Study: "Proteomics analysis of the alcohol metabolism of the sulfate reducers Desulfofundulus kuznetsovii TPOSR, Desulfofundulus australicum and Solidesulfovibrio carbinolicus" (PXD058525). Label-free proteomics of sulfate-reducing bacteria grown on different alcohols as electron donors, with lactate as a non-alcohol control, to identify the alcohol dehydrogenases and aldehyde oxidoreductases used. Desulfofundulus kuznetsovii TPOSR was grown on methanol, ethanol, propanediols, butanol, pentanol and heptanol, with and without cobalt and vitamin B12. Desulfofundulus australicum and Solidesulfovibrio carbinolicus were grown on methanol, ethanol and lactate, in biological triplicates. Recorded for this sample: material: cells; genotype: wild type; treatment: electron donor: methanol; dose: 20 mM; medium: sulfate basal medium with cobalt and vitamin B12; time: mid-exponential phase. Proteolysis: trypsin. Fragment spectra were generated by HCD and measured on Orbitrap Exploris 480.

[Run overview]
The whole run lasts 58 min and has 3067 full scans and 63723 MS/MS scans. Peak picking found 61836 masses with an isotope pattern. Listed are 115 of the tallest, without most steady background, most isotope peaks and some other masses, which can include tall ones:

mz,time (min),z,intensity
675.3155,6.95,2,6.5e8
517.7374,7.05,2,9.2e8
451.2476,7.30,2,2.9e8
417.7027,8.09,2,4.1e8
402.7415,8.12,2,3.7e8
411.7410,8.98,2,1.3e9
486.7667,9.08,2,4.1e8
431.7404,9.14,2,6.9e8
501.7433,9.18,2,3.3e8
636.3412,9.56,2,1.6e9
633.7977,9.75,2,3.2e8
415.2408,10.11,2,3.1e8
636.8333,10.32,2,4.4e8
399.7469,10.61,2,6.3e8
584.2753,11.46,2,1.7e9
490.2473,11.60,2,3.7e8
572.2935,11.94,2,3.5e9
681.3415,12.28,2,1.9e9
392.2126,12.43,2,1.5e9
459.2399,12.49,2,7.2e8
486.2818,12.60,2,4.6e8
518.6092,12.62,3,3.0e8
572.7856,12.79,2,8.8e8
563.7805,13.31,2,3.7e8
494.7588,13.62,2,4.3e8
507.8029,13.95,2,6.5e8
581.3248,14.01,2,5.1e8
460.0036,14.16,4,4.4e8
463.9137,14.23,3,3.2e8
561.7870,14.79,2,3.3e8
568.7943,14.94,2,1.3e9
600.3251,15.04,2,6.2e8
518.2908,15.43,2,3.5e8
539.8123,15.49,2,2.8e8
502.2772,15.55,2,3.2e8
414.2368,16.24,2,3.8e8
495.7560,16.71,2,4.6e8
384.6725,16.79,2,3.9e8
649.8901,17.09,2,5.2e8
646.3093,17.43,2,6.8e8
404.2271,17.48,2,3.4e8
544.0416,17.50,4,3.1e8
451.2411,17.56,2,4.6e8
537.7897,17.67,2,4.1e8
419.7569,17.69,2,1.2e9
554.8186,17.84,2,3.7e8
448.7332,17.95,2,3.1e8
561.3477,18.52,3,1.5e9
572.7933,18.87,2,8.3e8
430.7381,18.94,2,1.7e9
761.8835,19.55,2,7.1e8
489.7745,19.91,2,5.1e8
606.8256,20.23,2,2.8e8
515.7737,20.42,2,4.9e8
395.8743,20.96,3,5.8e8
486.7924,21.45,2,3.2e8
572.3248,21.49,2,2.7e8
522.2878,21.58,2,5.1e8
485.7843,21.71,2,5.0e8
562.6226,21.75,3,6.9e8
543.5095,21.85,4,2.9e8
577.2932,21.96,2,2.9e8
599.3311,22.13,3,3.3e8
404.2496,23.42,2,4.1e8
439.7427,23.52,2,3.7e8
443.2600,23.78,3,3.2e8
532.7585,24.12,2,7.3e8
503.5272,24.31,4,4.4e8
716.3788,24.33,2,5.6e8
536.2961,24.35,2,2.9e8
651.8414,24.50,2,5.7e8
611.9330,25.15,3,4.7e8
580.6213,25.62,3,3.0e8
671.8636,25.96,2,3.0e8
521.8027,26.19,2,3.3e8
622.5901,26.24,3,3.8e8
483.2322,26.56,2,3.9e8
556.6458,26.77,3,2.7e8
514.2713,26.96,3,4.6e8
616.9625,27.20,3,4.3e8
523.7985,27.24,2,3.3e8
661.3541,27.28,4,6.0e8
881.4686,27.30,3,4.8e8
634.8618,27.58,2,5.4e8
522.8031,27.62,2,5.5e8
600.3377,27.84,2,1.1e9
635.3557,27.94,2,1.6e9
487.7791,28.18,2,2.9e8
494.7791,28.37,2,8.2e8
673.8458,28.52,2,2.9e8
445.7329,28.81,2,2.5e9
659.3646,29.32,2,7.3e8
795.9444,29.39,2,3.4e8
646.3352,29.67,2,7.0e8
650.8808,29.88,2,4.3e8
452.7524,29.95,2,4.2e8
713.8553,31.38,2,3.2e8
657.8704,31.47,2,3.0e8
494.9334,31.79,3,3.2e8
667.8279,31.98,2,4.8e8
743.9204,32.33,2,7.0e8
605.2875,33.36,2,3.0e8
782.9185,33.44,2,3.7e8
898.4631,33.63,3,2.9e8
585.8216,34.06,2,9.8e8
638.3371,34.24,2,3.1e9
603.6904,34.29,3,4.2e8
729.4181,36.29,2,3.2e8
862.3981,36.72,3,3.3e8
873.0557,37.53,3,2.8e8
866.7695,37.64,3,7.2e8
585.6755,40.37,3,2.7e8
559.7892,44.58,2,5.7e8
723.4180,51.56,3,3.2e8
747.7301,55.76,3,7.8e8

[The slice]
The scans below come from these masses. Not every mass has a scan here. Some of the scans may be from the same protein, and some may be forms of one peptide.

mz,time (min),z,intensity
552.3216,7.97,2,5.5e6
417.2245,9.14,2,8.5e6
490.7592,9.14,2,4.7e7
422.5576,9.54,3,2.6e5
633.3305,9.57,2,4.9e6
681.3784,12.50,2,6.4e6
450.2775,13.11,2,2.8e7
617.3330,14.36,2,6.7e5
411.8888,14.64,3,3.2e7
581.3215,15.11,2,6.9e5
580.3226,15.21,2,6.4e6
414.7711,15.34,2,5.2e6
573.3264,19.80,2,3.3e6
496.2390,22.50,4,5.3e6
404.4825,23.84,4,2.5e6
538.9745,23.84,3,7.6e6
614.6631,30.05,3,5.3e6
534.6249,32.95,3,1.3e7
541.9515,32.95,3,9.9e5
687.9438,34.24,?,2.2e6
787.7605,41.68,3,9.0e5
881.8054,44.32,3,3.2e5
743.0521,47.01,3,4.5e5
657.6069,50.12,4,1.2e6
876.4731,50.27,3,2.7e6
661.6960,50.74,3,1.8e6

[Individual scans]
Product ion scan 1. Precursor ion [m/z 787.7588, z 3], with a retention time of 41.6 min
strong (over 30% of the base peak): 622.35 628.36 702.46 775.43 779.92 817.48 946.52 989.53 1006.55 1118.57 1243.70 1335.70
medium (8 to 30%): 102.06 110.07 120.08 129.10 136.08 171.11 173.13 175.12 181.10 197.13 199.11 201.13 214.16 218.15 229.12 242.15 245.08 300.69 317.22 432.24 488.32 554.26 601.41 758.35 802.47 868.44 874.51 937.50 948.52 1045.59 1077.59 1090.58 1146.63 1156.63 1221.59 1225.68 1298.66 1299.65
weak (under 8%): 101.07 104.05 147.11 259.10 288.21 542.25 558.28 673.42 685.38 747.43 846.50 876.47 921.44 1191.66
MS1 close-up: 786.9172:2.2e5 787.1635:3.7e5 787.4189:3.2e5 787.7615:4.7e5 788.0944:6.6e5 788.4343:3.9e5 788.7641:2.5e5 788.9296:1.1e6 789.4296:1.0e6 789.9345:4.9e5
Call: RFQPVFVDEPTVEDTISILR
Estimated probability: 99%
From: Chaperone protein ClpB (clpB, A0A4P6HKD8, Solidesulfovibrio carbinolicus)
Interpreted peaks: imm Q 101.07; imm E 102.06; imm F 120.08; internal-PT-28 171.11; internal-TV-28 173.13; y1 175.12; internal-PT-18 181.10; internal-PV 197.13; internal-PT 199.11; internal-TV 201.13; internal-VE 229.12; internal-DE 245.08; y2 288.21; b3 432.24; y4 488.32; internal-PTVED 542.25; y5 601.41; y11^2+ 622.35; b5 628.36; y6 702.46; b6 775.43; y7 817.48; a7 846.50; b7 874.51; y8 946.52; b8 989.53; y9 1045.59; a9 1090.58; b9 1118.57; y10 1146.63; y11-18 1225.68; y11 1243.70; b11-18 1298.66; b11-17 1299.65

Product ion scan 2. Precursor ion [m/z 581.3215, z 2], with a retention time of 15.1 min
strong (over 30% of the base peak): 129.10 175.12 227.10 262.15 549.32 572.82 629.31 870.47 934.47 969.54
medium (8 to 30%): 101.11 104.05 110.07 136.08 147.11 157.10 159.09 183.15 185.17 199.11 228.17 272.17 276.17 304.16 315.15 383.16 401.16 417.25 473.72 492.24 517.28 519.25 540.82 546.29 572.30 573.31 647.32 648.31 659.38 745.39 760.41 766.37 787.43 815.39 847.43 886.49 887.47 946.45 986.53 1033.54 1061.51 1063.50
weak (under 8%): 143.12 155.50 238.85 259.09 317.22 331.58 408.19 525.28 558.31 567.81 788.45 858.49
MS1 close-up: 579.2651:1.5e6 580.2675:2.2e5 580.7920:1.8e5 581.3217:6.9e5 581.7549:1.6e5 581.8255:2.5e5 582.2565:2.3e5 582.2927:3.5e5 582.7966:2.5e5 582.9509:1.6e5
Call: KVM[+15.9949]QLEIER
Estimated probability: 99%
From: Chaperone protein ClpB (clpB, A0A4P6HKD8, Solidesulfovibrio carbinolicus)
Interpreted peaks: a1 101.11; imm M 104.05; y1 175.12; b2 228.17; y2 304.16; y3 417.25; y8^2+ 517.28; y4 546.29; precursor-64^2+ 549.32; precursor-17^2+ 572.82; y5 659.38; b6 745.39; y6 787.43; b7 858.49; y7-64 870.47; y7 934.47; y8-64 969.54; y8 1033.54

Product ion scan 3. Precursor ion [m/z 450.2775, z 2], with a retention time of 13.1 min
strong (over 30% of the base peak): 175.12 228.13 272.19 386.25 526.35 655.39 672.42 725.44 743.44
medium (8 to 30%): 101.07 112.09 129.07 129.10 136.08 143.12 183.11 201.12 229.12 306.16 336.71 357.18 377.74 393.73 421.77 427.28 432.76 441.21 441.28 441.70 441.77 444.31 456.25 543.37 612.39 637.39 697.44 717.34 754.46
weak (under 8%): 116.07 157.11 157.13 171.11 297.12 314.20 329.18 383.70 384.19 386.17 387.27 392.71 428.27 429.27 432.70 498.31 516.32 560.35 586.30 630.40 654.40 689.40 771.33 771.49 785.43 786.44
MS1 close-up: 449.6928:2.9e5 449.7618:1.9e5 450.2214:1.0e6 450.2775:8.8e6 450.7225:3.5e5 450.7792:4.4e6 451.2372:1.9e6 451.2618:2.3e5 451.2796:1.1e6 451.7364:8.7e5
Call: GAVEVLRR
Estimated probability: 90%
From: Chaperone protein ClpB (clpB, A0A4P6HKD8, Solidesulfovibrio carbinolicus)
Interpreted peaks: a2 101.07; imm R-17 112.09; b2 129.07; internal-AV-28 143.12; y1-18 157.11; internal-AV 171.11; y1 175.12; internal-VE-28 201.12; b3 228.13; internal-VE 229.12; y4^2+ 272.19; y2-17 314.20; a4 329.18; y5^2+ 336.71; b4 357.18; y6-17^2+ 377.74; y6^2+ 386.25; y7^2+ 421.77; y3-17 427.28; y3 444.31; b5 456.25; internal-EVLR 498.31; y4-17 526.35; y4 543.37; y5-18 654.40; y5-17 655.39; y5 672.42; a7 697.44; b7 725.44; y6-17 754.46; y6 771.49

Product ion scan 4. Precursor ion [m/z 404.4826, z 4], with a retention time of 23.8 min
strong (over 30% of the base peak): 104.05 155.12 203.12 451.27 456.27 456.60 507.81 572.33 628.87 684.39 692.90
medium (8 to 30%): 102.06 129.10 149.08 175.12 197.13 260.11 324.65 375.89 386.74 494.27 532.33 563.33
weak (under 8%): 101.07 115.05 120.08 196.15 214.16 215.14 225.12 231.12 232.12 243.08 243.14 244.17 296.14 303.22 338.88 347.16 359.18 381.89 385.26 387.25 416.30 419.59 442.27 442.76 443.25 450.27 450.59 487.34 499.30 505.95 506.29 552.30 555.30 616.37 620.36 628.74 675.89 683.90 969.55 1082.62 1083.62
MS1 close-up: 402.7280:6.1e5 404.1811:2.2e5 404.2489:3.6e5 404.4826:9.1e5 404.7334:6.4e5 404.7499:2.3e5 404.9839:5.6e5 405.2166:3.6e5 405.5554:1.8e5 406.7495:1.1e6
Call: VMQLEIEREALKR
Estimated probability: 99%
From: Chaperone protein ClpB (clpB, A0A4P6HKD8, Solidesulfovibrio carbinolicus)
Interpreted peaks: imm Q 101.07; imm E 102.06; imm M 104.05; y1 175.12; a2 203.12; internal-LE-28 215.14; internal-LE-18 225.12; b2 231.12; internal-LE 243.14; y4^2+ 244.17; internal-MQ 260.11; y2 303.22; b3 359.18; y9^3+ 381.89; y6^2+ 386.74; y3 416.30; y10^3+ 419.59; y7-18^2+ 442.27; y7^2+ 451.27; y4 487.34; y8-17^2+ 499.30; y12^3+ 505.95; y12^3+ 13C 506.29; y8^2+ 507.81; y9-18^2+ 563.33; y9^2+ 572.33; y10-17^2+ 620.36; y10^2+ 628.87; y11-18^2+ 683.90; y11-17^2+ 684.39; y11^2+ 692.90

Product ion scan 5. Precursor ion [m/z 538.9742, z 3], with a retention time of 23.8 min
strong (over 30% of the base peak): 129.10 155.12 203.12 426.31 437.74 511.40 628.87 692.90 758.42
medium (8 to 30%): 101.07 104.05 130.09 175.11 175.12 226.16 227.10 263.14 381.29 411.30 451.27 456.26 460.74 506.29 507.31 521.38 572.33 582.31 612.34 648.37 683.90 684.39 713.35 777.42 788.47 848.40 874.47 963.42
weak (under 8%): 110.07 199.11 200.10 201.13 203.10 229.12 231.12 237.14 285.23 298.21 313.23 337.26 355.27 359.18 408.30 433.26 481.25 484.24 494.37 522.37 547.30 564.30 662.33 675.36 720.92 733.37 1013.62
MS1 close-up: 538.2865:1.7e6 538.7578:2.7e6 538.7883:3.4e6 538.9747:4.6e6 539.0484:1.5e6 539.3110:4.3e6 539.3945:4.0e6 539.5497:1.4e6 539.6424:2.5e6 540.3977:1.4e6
Same neutral mass as scan 4, at another charge and at about the same time. Shared peaks include that scan's b2, b3, y1, y7^2+, y9^2+, y10^2+ and y11^2+.
Call: VMQLEIEREALKR
Estimated probability: 99%
From: Chaperone protein ClpB (clpB, A0A4P6HKD8, Solidesulfovibrio carbinolicus)
Interpreted peaks: imm Q 101.07; imm M 104.05; y1 175.12; a2 203.12; b2 231.12; internal-ALK 313.23; b3 359.18; y7^2+ 451.27; y9^2+ 572.33; y10^2+ 628.87; y11-18^2+ 683.90; y11-17^2+ 684.39; y11^2+ 692.90; y12^2+ 758.42
Probable co-eluting peptide: IDDADSWVR [z=2] - b2 229.12; y4 547.30; y5 662.33; y6 733.37; y7 848.40; y8 963.42

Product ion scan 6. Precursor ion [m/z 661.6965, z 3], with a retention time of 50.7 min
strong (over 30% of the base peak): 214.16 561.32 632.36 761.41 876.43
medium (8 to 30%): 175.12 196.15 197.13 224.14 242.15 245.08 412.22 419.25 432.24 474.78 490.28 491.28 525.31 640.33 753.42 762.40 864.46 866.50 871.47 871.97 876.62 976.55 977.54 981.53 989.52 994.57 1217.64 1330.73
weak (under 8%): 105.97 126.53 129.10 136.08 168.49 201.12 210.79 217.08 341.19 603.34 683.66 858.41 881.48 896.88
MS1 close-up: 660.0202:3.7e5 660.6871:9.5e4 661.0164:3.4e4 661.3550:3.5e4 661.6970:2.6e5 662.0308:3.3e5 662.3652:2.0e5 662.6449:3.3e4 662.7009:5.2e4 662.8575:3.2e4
Call: QLPDKAIDLIDEAAAMIR
Estimated probability: 99%
From: Chaperone protein ClpB (clpB, A0A4P6HKD8, Solidesulfovibrio carbinolicus)
Interpreted peaks: y1 175.12; a2 214.16; internal-DE-28 217.08; b2-18 224.14; b2 242.15; internal-DE 245.08; internal-PDK 341.19; internal-PDKA 412.22; y3 419.25; b8-18^2+ 432.24; y4 490.28; internal-PDKAI 525.31; y5 561.32; b11-17^2+ 603.34; y6 632.36; y7 761.41; y8-18 858.41; b8-17 864.46; y16^2+ 871.47; y16^2+ 13C 871.97; y8 876.43; b8 881.48; b9-18 976.55; b9-17 977.54; y9 989.52; b9 994.57; y11 1217.64; y12 1330.73

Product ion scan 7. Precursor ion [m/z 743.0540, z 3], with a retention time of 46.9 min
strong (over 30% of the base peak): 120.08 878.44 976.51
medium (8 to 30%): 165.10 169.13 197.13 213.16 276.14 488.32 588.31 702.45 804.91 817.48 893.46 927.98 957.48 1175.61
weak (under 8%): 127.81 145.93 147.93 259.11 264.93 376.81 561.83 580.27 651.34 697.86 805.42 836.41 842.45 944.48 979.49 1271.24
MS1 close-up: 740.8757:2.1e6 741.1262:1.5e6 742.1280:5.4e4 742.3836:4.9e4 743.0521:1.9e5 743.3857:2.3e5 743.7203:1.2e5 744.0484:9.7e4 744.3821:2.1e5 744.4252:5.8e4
Call: FQPVFVDEPTVEDTISILR with a sodium ion in place of a proton (+21.982 Da) (unlocalised)
Estimated probability: 40%
From: Chaperone protein ClpB (clpB, A0A4P6HKD8, Solidesulfovibrio carbinolicus), if the peptide is right
Interpreted peaks: imm F 120.08; internal-PV-28 169.13; internal-PV 197.13; b2-17 259.11; b2 276.14; y4 488.32; y12^2+ 697.86; y6 702.45; y14^2+ 804.91; y7 817.48; y15^2+ 878.44; y16^2+ 927.98; y17^2+ 976.51

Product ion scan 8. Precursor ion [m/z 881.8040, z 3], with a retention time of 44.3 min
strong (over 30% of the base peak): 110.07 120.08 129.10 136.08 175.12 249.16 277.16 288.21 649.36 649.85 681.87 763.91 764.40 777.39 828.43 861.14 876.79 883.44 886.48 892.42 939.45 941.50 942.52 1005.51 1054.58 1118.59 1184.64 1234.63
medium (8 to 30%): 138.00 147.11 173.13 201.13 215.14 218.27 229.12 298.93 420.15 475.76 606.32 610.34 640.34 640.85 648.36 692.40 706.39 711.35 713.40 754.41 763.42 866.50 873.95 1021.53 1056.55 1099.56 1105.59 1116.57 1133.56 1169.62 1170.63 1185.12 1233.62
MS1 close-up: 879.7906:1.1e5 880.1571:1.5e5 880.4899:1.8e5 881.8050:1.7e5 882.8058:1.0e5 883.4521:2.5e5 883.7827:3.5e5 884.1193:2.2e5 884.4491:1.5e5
Call: YLPDRQLPDKAIDLIDEAAAM[+15.9949]IR
Estimated probability: 99%
From: Chaperone protein ClpB (clpB, A0A4P6HKD8, Solidesulfovibrio carbinolicus)
Interpreted peaks: imm Y 136.08; y1 175.12; a2 249.16; b2 277.16; y2 288.21; b11-18^2+ 640.34; y6 648.36; b11^2+ 649.36; y7-64 713.40; b13-18^2+ 754.41; y14-18^2+ 764.40; y7 777.39; b7 886.48; y8 892.42; y9 1005.51; y10 1118.59; y11-64 1169.62; y11-64 13C 1170.63; y11 1233.62

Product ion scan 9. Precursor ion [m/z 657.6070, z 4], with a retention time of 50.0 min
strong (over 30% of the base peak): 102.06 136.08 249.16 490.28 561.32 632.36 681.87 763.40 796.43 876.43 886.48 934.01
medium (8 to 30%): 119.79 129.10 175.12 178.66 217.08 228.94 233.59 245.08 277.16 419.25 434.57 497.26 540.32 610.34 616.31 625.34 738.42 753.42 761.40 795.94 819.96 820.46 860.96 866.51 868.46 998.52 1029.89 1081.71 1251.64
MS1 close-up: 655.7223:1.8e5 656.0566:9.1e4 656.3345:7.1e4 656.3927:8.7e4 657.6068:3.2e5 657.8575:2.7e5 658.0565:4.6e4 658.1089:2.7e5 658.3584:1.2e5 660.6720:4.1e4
Against scan 8, the neutral mass is about 15.99 Da lighter. Recurring here: scan 8's b2, b7 and y1. Shifted by that mass: scan 8's y6 to 632.36, y7 to 761.40, y8 to 876.43.
Call: YLPDRQLPDKAIDLIDEAAAMIR
Estimated probability: 99%
From: Chaperone protein ClpB (clpB, A0A4P6HKD8, Solidesulfovibrio carbinolicus)
Interpreted peaks: imm E 102.06; imm Y 136.08; y1 175.12; internal-DE-28 217.08; internal-DE 245.08; a2 249.16; b2 277.16; y3 419.25; y4 490.28; y5 561.32; y6 632.36; y7 761.40; b13^2+ 763.40; b14^2+ 819.96; b14^2+ 13C 820.46; b7-18 868.46; y8 876.43; b7 886.48; b16^2+ 934.01; b17^2+ 998.52

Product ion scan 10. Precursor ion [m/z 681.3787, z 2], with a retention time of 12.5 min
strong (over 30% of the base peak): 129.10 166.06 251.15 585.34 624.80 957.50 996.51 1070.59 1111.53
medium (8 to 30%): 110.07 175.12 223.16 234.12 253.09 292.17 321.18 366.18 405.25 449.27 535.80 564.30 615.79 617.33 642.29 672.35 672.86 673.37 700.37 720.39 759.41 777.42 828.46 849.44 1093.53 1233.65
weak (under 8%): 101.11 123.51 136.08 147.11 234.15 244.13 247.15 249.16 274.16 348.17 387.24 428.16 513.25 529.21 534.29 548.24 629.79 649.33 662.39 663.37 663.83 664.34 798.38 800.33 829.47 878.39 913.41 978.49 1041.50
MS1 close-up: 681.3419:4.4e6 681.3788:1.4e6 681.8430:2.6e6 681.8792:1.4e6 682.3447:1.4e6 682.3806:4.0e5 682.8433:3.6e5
Call: KYIEKDPALER
Estimated probability: 99%
From: Chaperone protein ClpB (clpB, A0A4P6HKD8, Solidesulfovibrio carbinolicus)
Interpreted peaks: a1 101.11; imm Y 136.08; y1 175.12; b2-18 274.16; b2 292.17; b3-18 387.24; b3 405.25; b4 534.29; y9^2+ 535.80; y5 585.34; y10^2+ 617.33; b5 662.39; precursor-17^2+ 672.86; y6 700.37; b6-18 759.41; b6 777.42; y7 828.46; y8 957.50; y9 1070.59; y10 1233.65
Probable co-eluting peptide: IHDFEGVDKSSK [z=2] - y1 147.11; y2 234.15; b2 251.15; y3 321.18; b3 366.18; y4 449.27; b4 513.25; y5 564.30; b5 642.29; y6 663.37; y7 720.39; b7 798.38; y8 849.44; b8 913.41; y9 996.51; b9 1041.50; y10 1111.53

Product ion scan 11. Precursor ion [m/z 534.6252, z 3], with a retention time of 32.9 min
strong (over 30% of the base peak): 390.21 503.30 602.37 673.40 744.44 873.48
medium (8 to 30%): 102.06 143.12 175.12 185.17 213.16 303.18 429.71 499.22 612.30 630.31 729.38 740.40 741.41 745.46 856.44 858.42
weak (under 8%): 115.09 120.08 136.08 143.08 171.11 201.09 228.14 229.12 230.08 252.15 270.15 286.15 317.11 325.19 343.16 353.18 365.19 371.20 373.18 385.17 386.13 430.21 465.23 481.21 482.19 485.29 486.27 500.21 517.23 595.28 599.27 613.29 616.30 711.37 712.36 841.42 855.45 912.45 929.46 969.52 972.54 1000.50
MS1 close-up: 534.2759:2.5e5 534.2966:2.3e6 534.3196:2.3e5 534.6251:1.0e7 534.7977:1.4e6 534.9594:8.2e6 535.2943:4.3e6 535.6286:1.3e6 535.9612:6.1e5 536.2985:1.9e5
Call: INDSSLVEAAVLSQR
Estimated probability: 99%
From: Chaperone protein ClpB (clpB, A0A4P6HKD8, Solidesulfovibrio carbinolicus)
Interpreted peaks: imm E 102.06; internal-AA-28 115.09; internal-AA 143.08; internal-AV-28 143.12; internal-AV 171.11; y1 175.12; internal-LV-28 185.17; internal-EA 201.09; internal-LV 213.16; b2 228.14; internal-VE 229.12; internal-ND 230.08; y4^2+ 252.15; y2-17 286.15; y2 303.18; internal-NDS 317.11; b3 343.16; y3-17 373.18; y3 390.21; y4-18 485.29; y4-17 486.27; b5-18 499.22; b5-17 500.21; y4 503.30; b5 517.23; y5 602.37; b6-18 612.30; b6-17 613.29; b6 630.31; y6 673.40; b7-18 711.37; b7-17 712.36; b7 729.38; y7 744.44; b8 858.42; y8 873.48; b9 929.46; b10 1000.50

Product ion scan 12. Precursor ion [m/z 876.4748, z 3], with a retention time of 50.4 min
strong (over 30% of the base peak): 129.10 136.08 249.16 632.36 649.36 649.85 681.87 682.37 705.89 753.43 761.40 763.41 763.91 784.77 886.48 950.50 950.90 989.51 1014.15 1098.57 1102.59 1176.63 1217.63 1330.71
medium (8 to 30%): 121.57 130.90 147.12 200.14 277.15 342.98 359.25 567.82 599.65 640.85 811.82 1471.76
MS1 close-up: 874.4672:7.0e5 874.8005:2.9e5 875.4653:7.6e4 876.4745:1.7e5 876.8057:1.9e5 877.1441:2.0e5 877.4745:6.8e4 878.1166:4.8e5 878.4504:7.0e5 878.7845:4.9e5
The same neutral mass as scan 9, in a different charge state and at about the same time. Recurring here: scan 9's b2, b7, b13^2+, y6 and y7.
Call: YLPDRQLPDKAIDLIDEAAAMIR
Estimated probability: 90%
From: Chaperone protein ClpB (clpB, A0A4P6HKD8, Solidesulfovibrio carbinolicus)
Interpreted peaks: imm Y 136.08; internal-KA 200.14; a2 249.16; b2 277.15; y6 632.36; b11^2+ 649.36; b12^2+ 705.89; y7 761.40; b13^2+ 763.41; b7 886.48; y9 989.51; b9 1098.57; y10 1102.59; y11 1217.63; y12 1330.71

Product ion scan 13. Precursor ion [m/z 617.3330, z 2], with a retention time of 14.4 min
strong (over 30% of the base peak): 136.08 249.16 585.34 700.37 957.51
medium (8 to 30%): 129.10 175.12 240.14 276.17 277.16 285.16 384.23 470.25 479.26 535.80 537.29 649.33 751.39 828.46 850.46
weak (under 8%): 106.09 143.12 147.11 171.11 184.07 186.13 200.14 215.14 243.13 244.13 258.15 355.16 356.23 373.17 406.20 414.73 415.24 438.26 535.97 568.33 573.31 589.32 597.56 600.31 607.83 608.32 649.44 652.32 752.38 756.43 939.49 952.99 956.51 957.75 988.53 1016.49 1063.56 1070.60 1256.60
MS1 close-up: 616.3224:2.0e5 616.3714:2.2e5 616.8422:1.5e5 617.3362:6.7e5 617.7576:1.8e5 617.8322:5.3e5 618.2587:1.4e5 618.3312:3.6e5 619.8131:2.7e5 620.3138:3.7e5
Compared with scan 10, the neutral mass is about 128.09 Da lighter. Shared peaks include that scan's y1, y5, y6, y7, y8 and y9^2+. Shifted by that mass: scan 10's b3 to 277.16 (b2 here), b4 to 406.20 (b3 here), b6 to 649.33 (b5 here).
Call: YIEKDPALER
Estimated probability: 99%
From: Chaperone protein ClpB (clpB, A0A4P6HKD8, Solidesulfovibrio carbinolicus)
Interpreted peaks: imm Y 136.08; y1 175.12; internal-IE-28 215.14; internal-EK-18 240.14; internal-IE 243.13; a2 249.16; internal-EK 258.15; b2 277.16; internal-EKD-18 355.16; internal-EKD 373.17; b3 406.20; y7^2+ 414.73; y8-18^2+ 470.25; y8^2+ 479.26; y9^2+ 535.80; y5 585.34; precursor-18^2+ 608.32; b5 649.33; y6 700.37; y7 828.46; y8 957.51
Probable co-eluting peptide: VANVVVDPAHGR [z=2] - b2 171.11; b3 285.16; b4 384.23; y5 537.29; y6 652.32; y7 751.39; y8 850.46; y10 1063.56

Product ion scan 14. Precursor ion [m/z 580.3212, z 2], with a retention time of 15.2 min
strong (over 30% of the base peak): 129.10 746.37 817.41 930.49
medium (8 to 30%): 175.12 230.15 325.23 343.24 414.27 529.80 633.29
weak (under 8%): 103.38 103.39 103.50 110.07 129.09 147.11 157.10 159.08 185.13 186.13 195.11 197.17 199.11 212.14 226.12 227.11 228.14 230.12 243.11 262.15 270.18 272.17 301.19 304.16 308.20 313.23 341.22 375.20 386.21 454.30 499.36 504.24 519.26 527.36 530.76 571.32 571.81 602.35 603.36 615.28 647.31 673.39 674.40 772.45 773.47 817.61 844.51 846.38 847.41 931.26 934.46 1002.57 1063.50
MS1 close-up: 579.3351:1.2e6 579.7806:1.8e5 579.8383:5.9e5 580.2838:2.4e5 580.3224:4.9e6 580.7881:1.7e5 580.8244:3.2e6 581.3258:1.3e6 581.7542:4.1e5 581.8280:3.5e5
Call: TKLAIEEAER
Estimated probability: 99%
From: Chaperone protein ClpB (clpB, A0A4P6HKD8, Solidesulfovibrio carbinolicus)
Interpreted peaks: y1 175.12; internal-LA 185.13; b2-18 212.14; b2 230.15; y2 304.16; b3-18 325.23; b3 343.24; y3 375.20; b4 414.27; a5 499.36; y4 504.24; b5 527.36; y9^2+ 529.80; precursor-18^2+ 571.32; precursor-17^2+ 571.81; y5-18 615.28; y5 633.29; y6 746.37; y7 817.41; y8 930.49

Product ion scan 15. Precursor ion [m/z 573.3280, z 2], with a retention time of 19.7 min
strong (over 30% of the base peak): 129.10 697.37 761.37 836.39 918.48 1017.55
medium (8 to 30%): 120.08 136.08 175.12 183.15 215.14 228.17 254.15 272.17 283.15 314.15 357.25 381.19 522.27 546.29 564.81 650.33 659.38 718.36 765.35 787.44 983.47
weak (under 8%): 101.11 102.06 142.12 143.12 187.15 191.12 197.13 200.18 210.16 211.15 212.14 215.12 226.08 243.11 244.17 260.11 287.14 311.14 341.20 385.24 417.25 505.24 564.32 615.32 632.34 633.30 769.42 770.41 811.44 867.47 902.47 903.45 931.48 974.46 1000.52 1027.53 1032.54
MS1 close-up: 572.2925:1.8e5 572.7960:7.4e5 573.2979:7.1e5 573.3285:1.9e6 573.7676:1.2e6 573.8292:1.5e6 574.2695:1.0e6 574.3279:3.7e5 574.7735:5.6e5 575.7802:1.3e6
Compared with scan 2, this peptide measures about 15.99 Da lighter. The peaks in common include that scan's b2, y1, y3, y4, y5 and y6. Moved by the same mass: that scan's y7 to 918.48, y8 to 1017.55.
Call: KVMQLEIER
Estimated probability: 99%
From: Chaperone protein ClpB (clpB, A0A4P6HKD8, Solidesulfovibrio carbinolicus)
Interpreted peaks: a1 101.11; imm E 102.06; y1 175.12; a2 200.18; b2-18 210.16; b2-17 211.15; b2 228.17; y2-17 287.14; b3-18 341.20; y3 417.25; y4 546.29; precursor-18^2+ 564.32; precursor-17^2+ 564.81; y5 659.38; y6-18 769.42; y6-17 770.41; y6 787.44; y7 918.48; y8-17 1000.52; y8 1017.55
Probable co-eluting peptide: YFADQPSYR [z=2] - b2 311.14; y4 522.27; y5 650.33; y6 765.35; y7 836.39

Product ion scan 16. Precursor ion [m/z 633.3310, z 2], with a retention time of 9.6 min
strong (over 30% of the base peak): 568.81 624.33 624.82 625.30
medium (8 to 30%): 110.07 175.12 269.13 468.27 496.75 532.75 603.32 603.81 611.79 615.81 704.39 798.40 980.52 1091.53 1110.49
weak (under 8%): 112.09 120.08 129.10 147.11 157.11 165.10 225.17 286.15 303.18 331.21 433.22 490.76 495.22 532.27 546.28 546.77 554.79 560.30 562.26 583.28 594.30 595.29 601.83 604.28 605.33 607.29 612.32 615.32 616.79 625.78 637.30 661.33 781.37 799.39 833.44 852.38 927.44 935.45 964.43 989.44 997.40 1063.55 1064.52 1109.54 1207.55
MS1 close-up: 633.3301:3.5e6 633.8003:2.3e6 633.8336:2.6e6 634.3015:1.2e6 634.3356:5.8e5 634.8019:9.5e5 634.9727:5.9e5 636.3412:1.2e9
Call: ERFEVHHGVR
Estimated probability: 99%
From: Chaperone protein ClpB (clpB, A0A4P6HKD8, Solidesulfovibrio carbinolicus)
Interpreted peaks: imm H 110.07; imm R-17 112.09; imm F 120.08; y1-18 157.11; y1 175.12; b2-17 269.13; b2 286.15; y3 331.21; b3 433.22; y4 468.27; y8^2+ 490.76; b8^2+ 496.75; b9^2+ 546.28; y9-17^2+ 560.30; b4 562.26; y9^2+ 568.81; y5 605.33; precursor-18^2+ 624.33; precursor-17^2+ 624.82; b5 661.33; y6 704.39; b6-17 781.37; b6 798.40; y7 833.44; b7 935.45

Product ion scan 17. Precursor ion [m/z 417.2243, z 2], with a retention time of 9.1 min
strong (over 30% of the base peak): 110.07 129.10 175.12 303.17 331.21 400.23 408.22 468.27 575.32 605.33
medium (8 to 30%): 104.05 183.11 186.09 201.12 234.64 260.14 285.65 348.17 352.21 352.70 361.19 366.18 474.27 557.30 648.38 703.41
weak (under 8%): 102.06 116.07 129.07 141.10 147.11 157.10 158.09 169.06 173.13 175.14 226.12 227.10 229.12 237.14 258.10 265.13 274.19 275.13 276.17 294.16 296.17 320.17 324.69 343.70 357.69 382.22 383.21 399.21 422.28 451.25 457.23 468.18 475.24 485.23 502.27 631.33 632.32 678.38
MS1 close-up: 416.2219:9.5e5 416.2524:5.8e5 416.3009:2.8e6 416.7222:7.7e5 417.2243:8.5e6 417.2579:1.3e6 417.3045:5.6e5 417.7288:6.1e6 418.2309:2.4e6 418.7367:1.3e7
Compared with scan 16, the neutral mass is about 432.21 Da lighter. The peaks in common include that scan's y1, y3, y4 and y5. Moved by the same mass, divided by the ion's charge: that scan's b5 to 229.12 (b2 here), b6 to 366.18 (b3 here), y9^2+ to 352.70 (y6^2+ here).
Call: EVHHGVR
Estimated probability: 99%
From: Chaperone protein ClpB (clpB, A0A4P6HKD8, Solidesulfovibrio carbinolicus)
Interpreted peaks: a1 102.06; imm H 110.07; internal-GV-28 129.10; internal-GV 157.10; y1-17 158.09; y1 175.12; a2 201.12; b2 229.12; y4^2+ 234.64; internal-VH 237.14; y2 274.19; internal-HH 275.13; y5^2+ 303.17; y3 331.21; b3-18 348.17; y6^2+ 352.70; b3 366.18; precursor-18^2+ 408.22; y4-17 451.25; y4 468.27; b4-18 485.23; y5 605.33

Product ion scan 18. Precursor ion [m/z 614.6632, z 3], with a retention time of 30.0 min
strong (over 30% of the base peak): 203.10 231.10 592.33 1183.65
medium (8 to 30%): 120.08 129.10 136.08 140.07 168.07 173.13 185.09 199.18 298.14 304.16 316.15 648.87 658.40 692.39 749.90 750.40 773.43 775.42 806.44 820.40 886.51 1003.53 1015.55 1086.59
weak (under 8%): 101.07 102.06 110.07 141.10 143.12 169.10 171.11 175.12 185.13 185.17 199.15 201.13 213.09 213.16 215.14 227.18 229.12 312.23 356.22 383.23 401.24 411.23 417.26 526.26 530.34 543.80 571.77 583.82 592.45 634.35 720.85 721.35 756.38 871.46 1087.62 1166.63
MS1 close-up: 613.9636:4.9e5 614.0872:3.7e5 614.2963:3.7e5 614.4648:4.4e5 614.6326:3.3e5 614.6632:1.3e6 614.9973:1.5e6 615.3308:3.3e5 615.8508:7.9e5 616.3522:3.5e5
Call: TEIDSLPAELDQINRK
Estimated probability: 99%
From: Chaperone protein ClpB (clpB, A0A4P6HKD8, Solidesulfovibrio carbinolicus)
Interpreted peaks: imm Q 101.07; imm E 102.06; y1-18 129.10; internal-PA-28 141.10; internal-PA 169.10; internal-SL-28 173.13; internal-SL 201.13; a2 203.10; b2-18 213.09; internal-ID 229.12; b2 231.10; internal-PAE 298.14; internal-IDS 316.15; internal-LPAE 411.23; y3 417.26; y4 530.34; y9^2+ 543.80; y10-17^2+ 583.82; y10^2+ 592.33; y11^2+ 648.87; y5 658.40; y12^2+ 692.39; y13^2+ 749.90; y13^2+ 13C 750.40; b7 756.38; y6 773.43; y14^2+ 806.44; y7 886.51; y8 1015.55; y9 1086.59; y10-17 1166.63; y10 1183.65

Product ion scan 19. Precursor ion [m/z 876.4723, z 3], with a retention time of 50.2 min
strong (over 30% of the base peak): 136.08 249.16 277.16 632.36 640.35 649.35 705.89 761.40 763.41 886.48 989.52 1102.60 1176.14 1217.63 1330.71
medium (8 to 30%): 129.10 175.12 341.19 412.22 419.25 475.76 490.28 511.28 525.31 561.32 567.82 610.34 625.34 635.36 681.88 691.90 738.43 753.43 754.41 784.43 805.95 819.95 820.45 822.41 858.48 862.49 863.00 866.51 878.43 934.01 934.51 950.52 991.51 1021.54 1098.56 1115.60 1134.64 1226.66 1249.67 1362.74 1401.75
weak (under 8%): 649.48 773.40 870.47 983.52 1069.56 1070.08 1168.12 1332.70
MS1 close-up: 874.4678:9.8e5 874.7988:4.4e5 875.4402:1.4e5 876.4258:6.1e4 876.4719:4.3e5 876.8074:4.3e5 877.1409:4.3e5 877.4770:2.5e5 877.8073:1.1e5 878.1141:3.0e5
Same neutral mass as scan 9, at another charge and at about the same time. The peaks in common include scan 9's b14^2+, b16^2+, y1, y3, y4, y5, y6 and y7.
Call: YLPDRQLPDKAIDLIDEAAAMIR
Estimated probability: 99%
From: Chaperone protein ClpB (clpB, A0A4P6HKD8, Solidesulfovibrio carbinolicus)
Interpreted peaks: imm Y 136.08; y1 175.12; a2 249.16; b2 277.16; internal-PDK 341.19; internal-PDKA 412.22; y3 419.25; y4 490.28; internal-PDKAI 525.31; y5 561.32; internal-PDRQL 610.34; y6 632.36; b11-18^2+ 640.35; b11^2+ 649.35; b12^2+ 705.89; y7 761.40; b13^2+ 763.41; b6 773.40; b14^2+ 819.95; b14^2+ 13C 820.45; precursor-18^3+ 870.47; b7 886.48; b16^2+ 934.01; b16^2+ 13C 934.51; y9 989.52; b19^2+ 1069.56; y19^2+ 1070.08; b9 1098.56; y10 1102.60; y21^2+ 1176.14; y11 1217.63; b10 1226.66; y12 1330.71; y13 1401.75

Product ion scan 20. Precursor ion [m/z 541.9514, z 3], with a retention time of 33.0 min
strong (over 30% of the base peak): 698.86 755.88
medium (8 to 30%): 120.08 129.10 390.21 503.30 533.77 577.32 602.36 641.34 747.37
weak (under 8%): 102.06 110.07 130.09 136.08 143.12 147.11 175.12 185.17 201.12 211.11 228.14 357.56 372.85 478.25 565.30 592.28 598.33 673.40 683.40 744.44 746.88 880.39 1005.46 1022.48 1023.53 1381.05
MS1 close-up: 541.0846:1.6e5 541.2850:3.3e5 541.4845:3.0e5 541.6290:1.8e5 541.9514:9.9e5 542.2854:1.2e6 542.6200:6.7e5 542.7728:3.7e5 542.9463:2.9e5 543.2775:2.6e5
Relative to scan 11, the neutral mass is about 21.98 Da heavier. Recurring here: that scan's b2, y1, y3, y4, y5, y6 and y7. Shifted by that mass: scan 11's b8 to 880.39, b10 to 1022.48.
Call: INDSSLVEAAVLSQR with a sodium ion in place of a proton (+21.982 Da); the site is not settled
Estimated probability: 90%
From: Chaperone protein ClpB (clpB, A0A4P6HKD8, Solidesulfovibrio carbinolicus)
Interpreted peaks: y1 175.12; internal-SL 201.12; b2-17 211.11; b2 228.14; y3 390.21; y4 503.30; y5 602.36; y12^2+ 641.34; y6 673.40; y13^2+ 698.86; y7 744.44; y14-18^2+ 746.88; y14-17^2+ 747.37; y14^2+ 755.88; b8 880.39; b10-17 1005.46; b10 1022.48

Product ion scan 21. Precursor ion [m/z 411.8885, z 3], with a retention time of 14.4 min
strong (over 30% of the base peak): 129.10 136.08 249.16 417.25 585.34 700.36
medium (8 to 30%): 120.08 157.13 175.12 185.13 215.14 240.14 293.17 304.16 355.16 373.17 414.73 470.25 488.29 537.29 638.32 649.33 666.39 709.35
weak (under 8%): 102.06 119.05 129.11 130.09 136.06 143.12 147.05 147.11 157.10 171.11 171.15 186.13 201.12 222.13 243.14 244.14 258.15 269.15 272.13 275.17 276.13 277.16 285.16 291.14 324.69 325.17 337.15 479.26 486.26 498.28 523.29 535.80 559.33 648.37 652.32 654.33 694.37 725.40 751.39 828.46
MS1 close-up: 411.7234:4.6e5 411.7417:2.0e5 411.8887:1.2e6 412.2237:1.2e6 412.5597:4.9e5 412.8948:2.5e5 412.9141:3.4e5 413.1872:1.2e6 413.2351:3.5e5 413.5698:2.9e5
Same neutral mass as scan 13, in a different charge state and at about the same time. Shared peaks include scan 13's b5, y1, y5, y6, y7, y7^2+, y8^2+ and y9^2+.
Call: YIEKDPALER
Estimated probability: 99%
From: Chaperone protein ClpB (clpB, A0A4P6HKD8, Solidesulfovibrio carbinolicus)
Interpreted peaks: imm E 102.06; imm R 129.11; imm Y 136.08; internal-AL-28 157.13; y1 175.12; internal-AL 185.13; internal-IE-28 215.14; internal-EK-18 240.14; internal-IE 243.14; a2 249.16; internal-EK 258.15; b2 277.16; y5^2+ 293.17; y2 304.16; b5^2+ 325.17; internal-EKD 373.17; y7^2+ 414.73; y3 417.25; y8-18^2+ 470.25; y8^2+ 479.26; internal-IEKD 486.26; y4 488.29; y9^2+ 535.80; y5 585.34; b5 649.33; y6 700.36; y7 828.46

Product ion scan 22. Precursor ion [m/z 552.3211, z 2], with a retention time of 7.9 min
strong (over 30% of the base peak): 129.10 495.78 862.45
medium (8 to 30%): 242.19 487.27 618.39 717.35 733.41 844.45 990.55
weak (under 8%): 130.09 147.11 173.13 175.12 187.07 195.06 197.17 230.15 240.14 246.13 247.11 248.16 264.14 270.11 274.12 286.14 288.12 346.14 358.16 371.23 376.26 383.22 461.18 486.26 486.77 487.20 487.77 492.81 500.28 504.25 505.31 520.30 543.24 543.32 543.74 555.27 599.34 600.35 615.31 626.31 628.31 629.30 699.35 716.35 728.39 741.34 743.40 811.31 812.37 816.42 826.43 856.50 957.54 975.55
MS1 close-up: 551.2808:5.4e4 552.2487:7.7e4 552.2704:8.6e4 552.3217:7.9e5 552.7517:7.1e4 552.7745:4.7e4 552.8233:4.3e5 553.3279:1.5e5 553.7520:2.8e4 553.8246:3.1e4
Call: IKEDIEKTK
Estimated probability: 99%
From: Chaperone protein ClpB (clpB, A0A4P6HKD8, Solidesulfovibrio carbinolicus)
Interpreted peaks: y1-18 129.10; y1-17 130.09; y1 147.11; y2-18 230.15; b2 242.19; y2 248.16; internal-EDI 358.16; b3 371.23; y3 376.26; b4 486.26; y8-18^2+ 486.77; y8-17^2+ 487.27; y8^2+ 495.78; y4 505.31; precursor-18^2+ 543.32; b5 599.34; y5 618.39; b6 728.39; y6 733.41; y7-18 844.45; y7 862.45; b8 957.54; y8 990.55

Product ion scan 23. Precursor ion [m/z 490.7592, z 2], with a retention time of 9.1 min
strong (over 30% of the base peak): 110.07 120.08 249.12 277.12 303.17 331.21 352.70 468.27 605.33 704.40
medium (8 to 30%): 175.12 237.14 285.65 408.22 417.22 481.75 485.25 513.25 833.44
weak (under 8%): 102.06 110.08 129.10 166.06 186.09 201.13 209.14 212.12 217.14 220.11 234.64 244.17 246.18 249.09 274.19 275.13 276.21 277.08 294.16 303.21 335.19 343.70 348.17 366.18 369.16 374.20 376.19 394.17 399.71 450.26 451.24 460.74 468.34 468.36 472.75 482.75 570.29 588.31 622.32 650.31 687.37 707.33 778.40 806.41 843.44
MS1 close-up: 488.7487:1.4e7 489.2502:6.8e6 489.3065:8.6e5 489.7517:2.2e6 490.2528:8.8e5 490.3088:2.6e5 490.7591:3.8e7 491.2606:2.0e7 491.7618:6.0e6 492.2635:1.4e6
Relative to scan 17, the neutral mass is about 147.07 Da heavier. The two peak together, so the shorter may have broken off the longer in the ion source. The peaks in common include scan 17's y1, y2, y3, y4, y4^2+, y5, y5^2+ and y6^2+. Shifted by that mass: scan 17's b2 to 376.19 (b3 here), b3 to 513.25 (b4 here).
Call: FEVHHGVR
Estimated probability: 99%
From: Chaperone protein ClpB (clpB, A0A4P6HKD8, Solidesulfovibrio carbinolicus)
Interpreted peaks: imm E 102.06; imm H 110.07; imm F 120.08; y1 175.12; internal-VH-28 209.14; y4^2+ 234.64; internal-VH 237.14; a2 249.12; y2 274.19; internal-HH 275.13; b2 277.12; y5^2+ 303.17; y3 331.21; internal-EVH-18 348.17; y6^2+ 352.70; internal-EVH 366.18; internal-VHH 374.20; b3 376.19; y7-18^2+ 408.22; y7^2+ 417.22; y4-18 450.26; y4-17 451.24; y4 468.27; precursor-18^2+ 481.75; a4 485.25; b4 513.25; y5-17 588.31; y5 605.33; a5 622.32; b5 650.31; y6-17 687.37; y6 704.40; b6 707.33; a7 778.40; b7 806.41; y7 833.44

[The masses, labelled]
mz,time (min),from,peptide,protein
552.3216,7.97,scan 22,IKEDIEKTK,clpB
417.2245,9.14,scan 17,EVHHGVR,clpB
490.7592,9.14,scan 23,FEVHHGVR,clpB
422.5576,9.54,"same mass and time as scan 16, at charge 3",ERFEVHHGVR,clpB
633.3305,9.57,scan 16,ERFEVHHGVR,clpB
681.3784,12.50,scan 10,KYIEKDPALER,clpB
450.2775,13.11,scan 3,GAVEVLRR,clpB
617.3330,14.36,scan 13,YIEKDPALER,clpB
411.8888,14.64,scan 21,YIEKDPALER,clpB
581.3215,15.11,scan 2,KVM[+15.9949]QLEIER,clpB
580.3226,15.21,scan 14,TKLAIEEAER,clpB
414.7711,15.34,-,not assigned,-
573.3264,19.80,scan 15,KVMQLEIER,clpB
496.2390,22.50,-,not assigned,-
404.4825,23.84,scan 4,VMQLEIEREALKR,clpB
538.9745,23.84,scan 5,VMQLEIEREALKR,clpB
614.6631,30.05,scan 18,TEIDSLPAELDQINRK,clpB
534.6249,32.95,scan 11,INDSSLVEAAVLSQR,clpB
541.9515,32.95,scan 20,"INDSSLVEAAVLSQR and a sodium ion in place of a proton (+21.982 Da), position not fixed by the fragments",clpB
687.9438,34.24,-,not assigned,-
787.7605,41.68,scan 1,RFQPVFVDEPTVEDTISILR,clpB
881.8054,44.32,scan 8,YLPDRQLPDKAIDLIDEAAAM[+15.9949]IR,clpB
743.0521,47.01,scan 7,"FQPVFVDEPTVEDTISILR, carrying a sodium ion in place of a proton (+21.982 Da) at an undetermined site (only a guess)","clpB, if the peptide is right"
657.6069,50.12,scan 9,YLPDRQLPDKAIDLIDEAAAMIR,clpB
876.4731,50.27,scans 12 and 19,YLPDRQLPDKAIDLIDEAAAMIR,clpB
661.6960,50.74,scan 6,QLPDKAIDLIDEAAAMIR,clpB

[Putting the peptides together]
- Scans 1, 2, 3, 4, 5, 6, 8, 9, 10, 11, 12, 13, 14, 15, 16, 17, 18, 19, 20, 21, 22 and 23: 15 peptides of Chaperone protein ClpB (clpB, A0A4P6HKD8, Solidesulfovibrio carbinolicus). These scans cover residues 326-356, 360-436 and 472-496 of its 866 residues. Scan 7 may belong here too.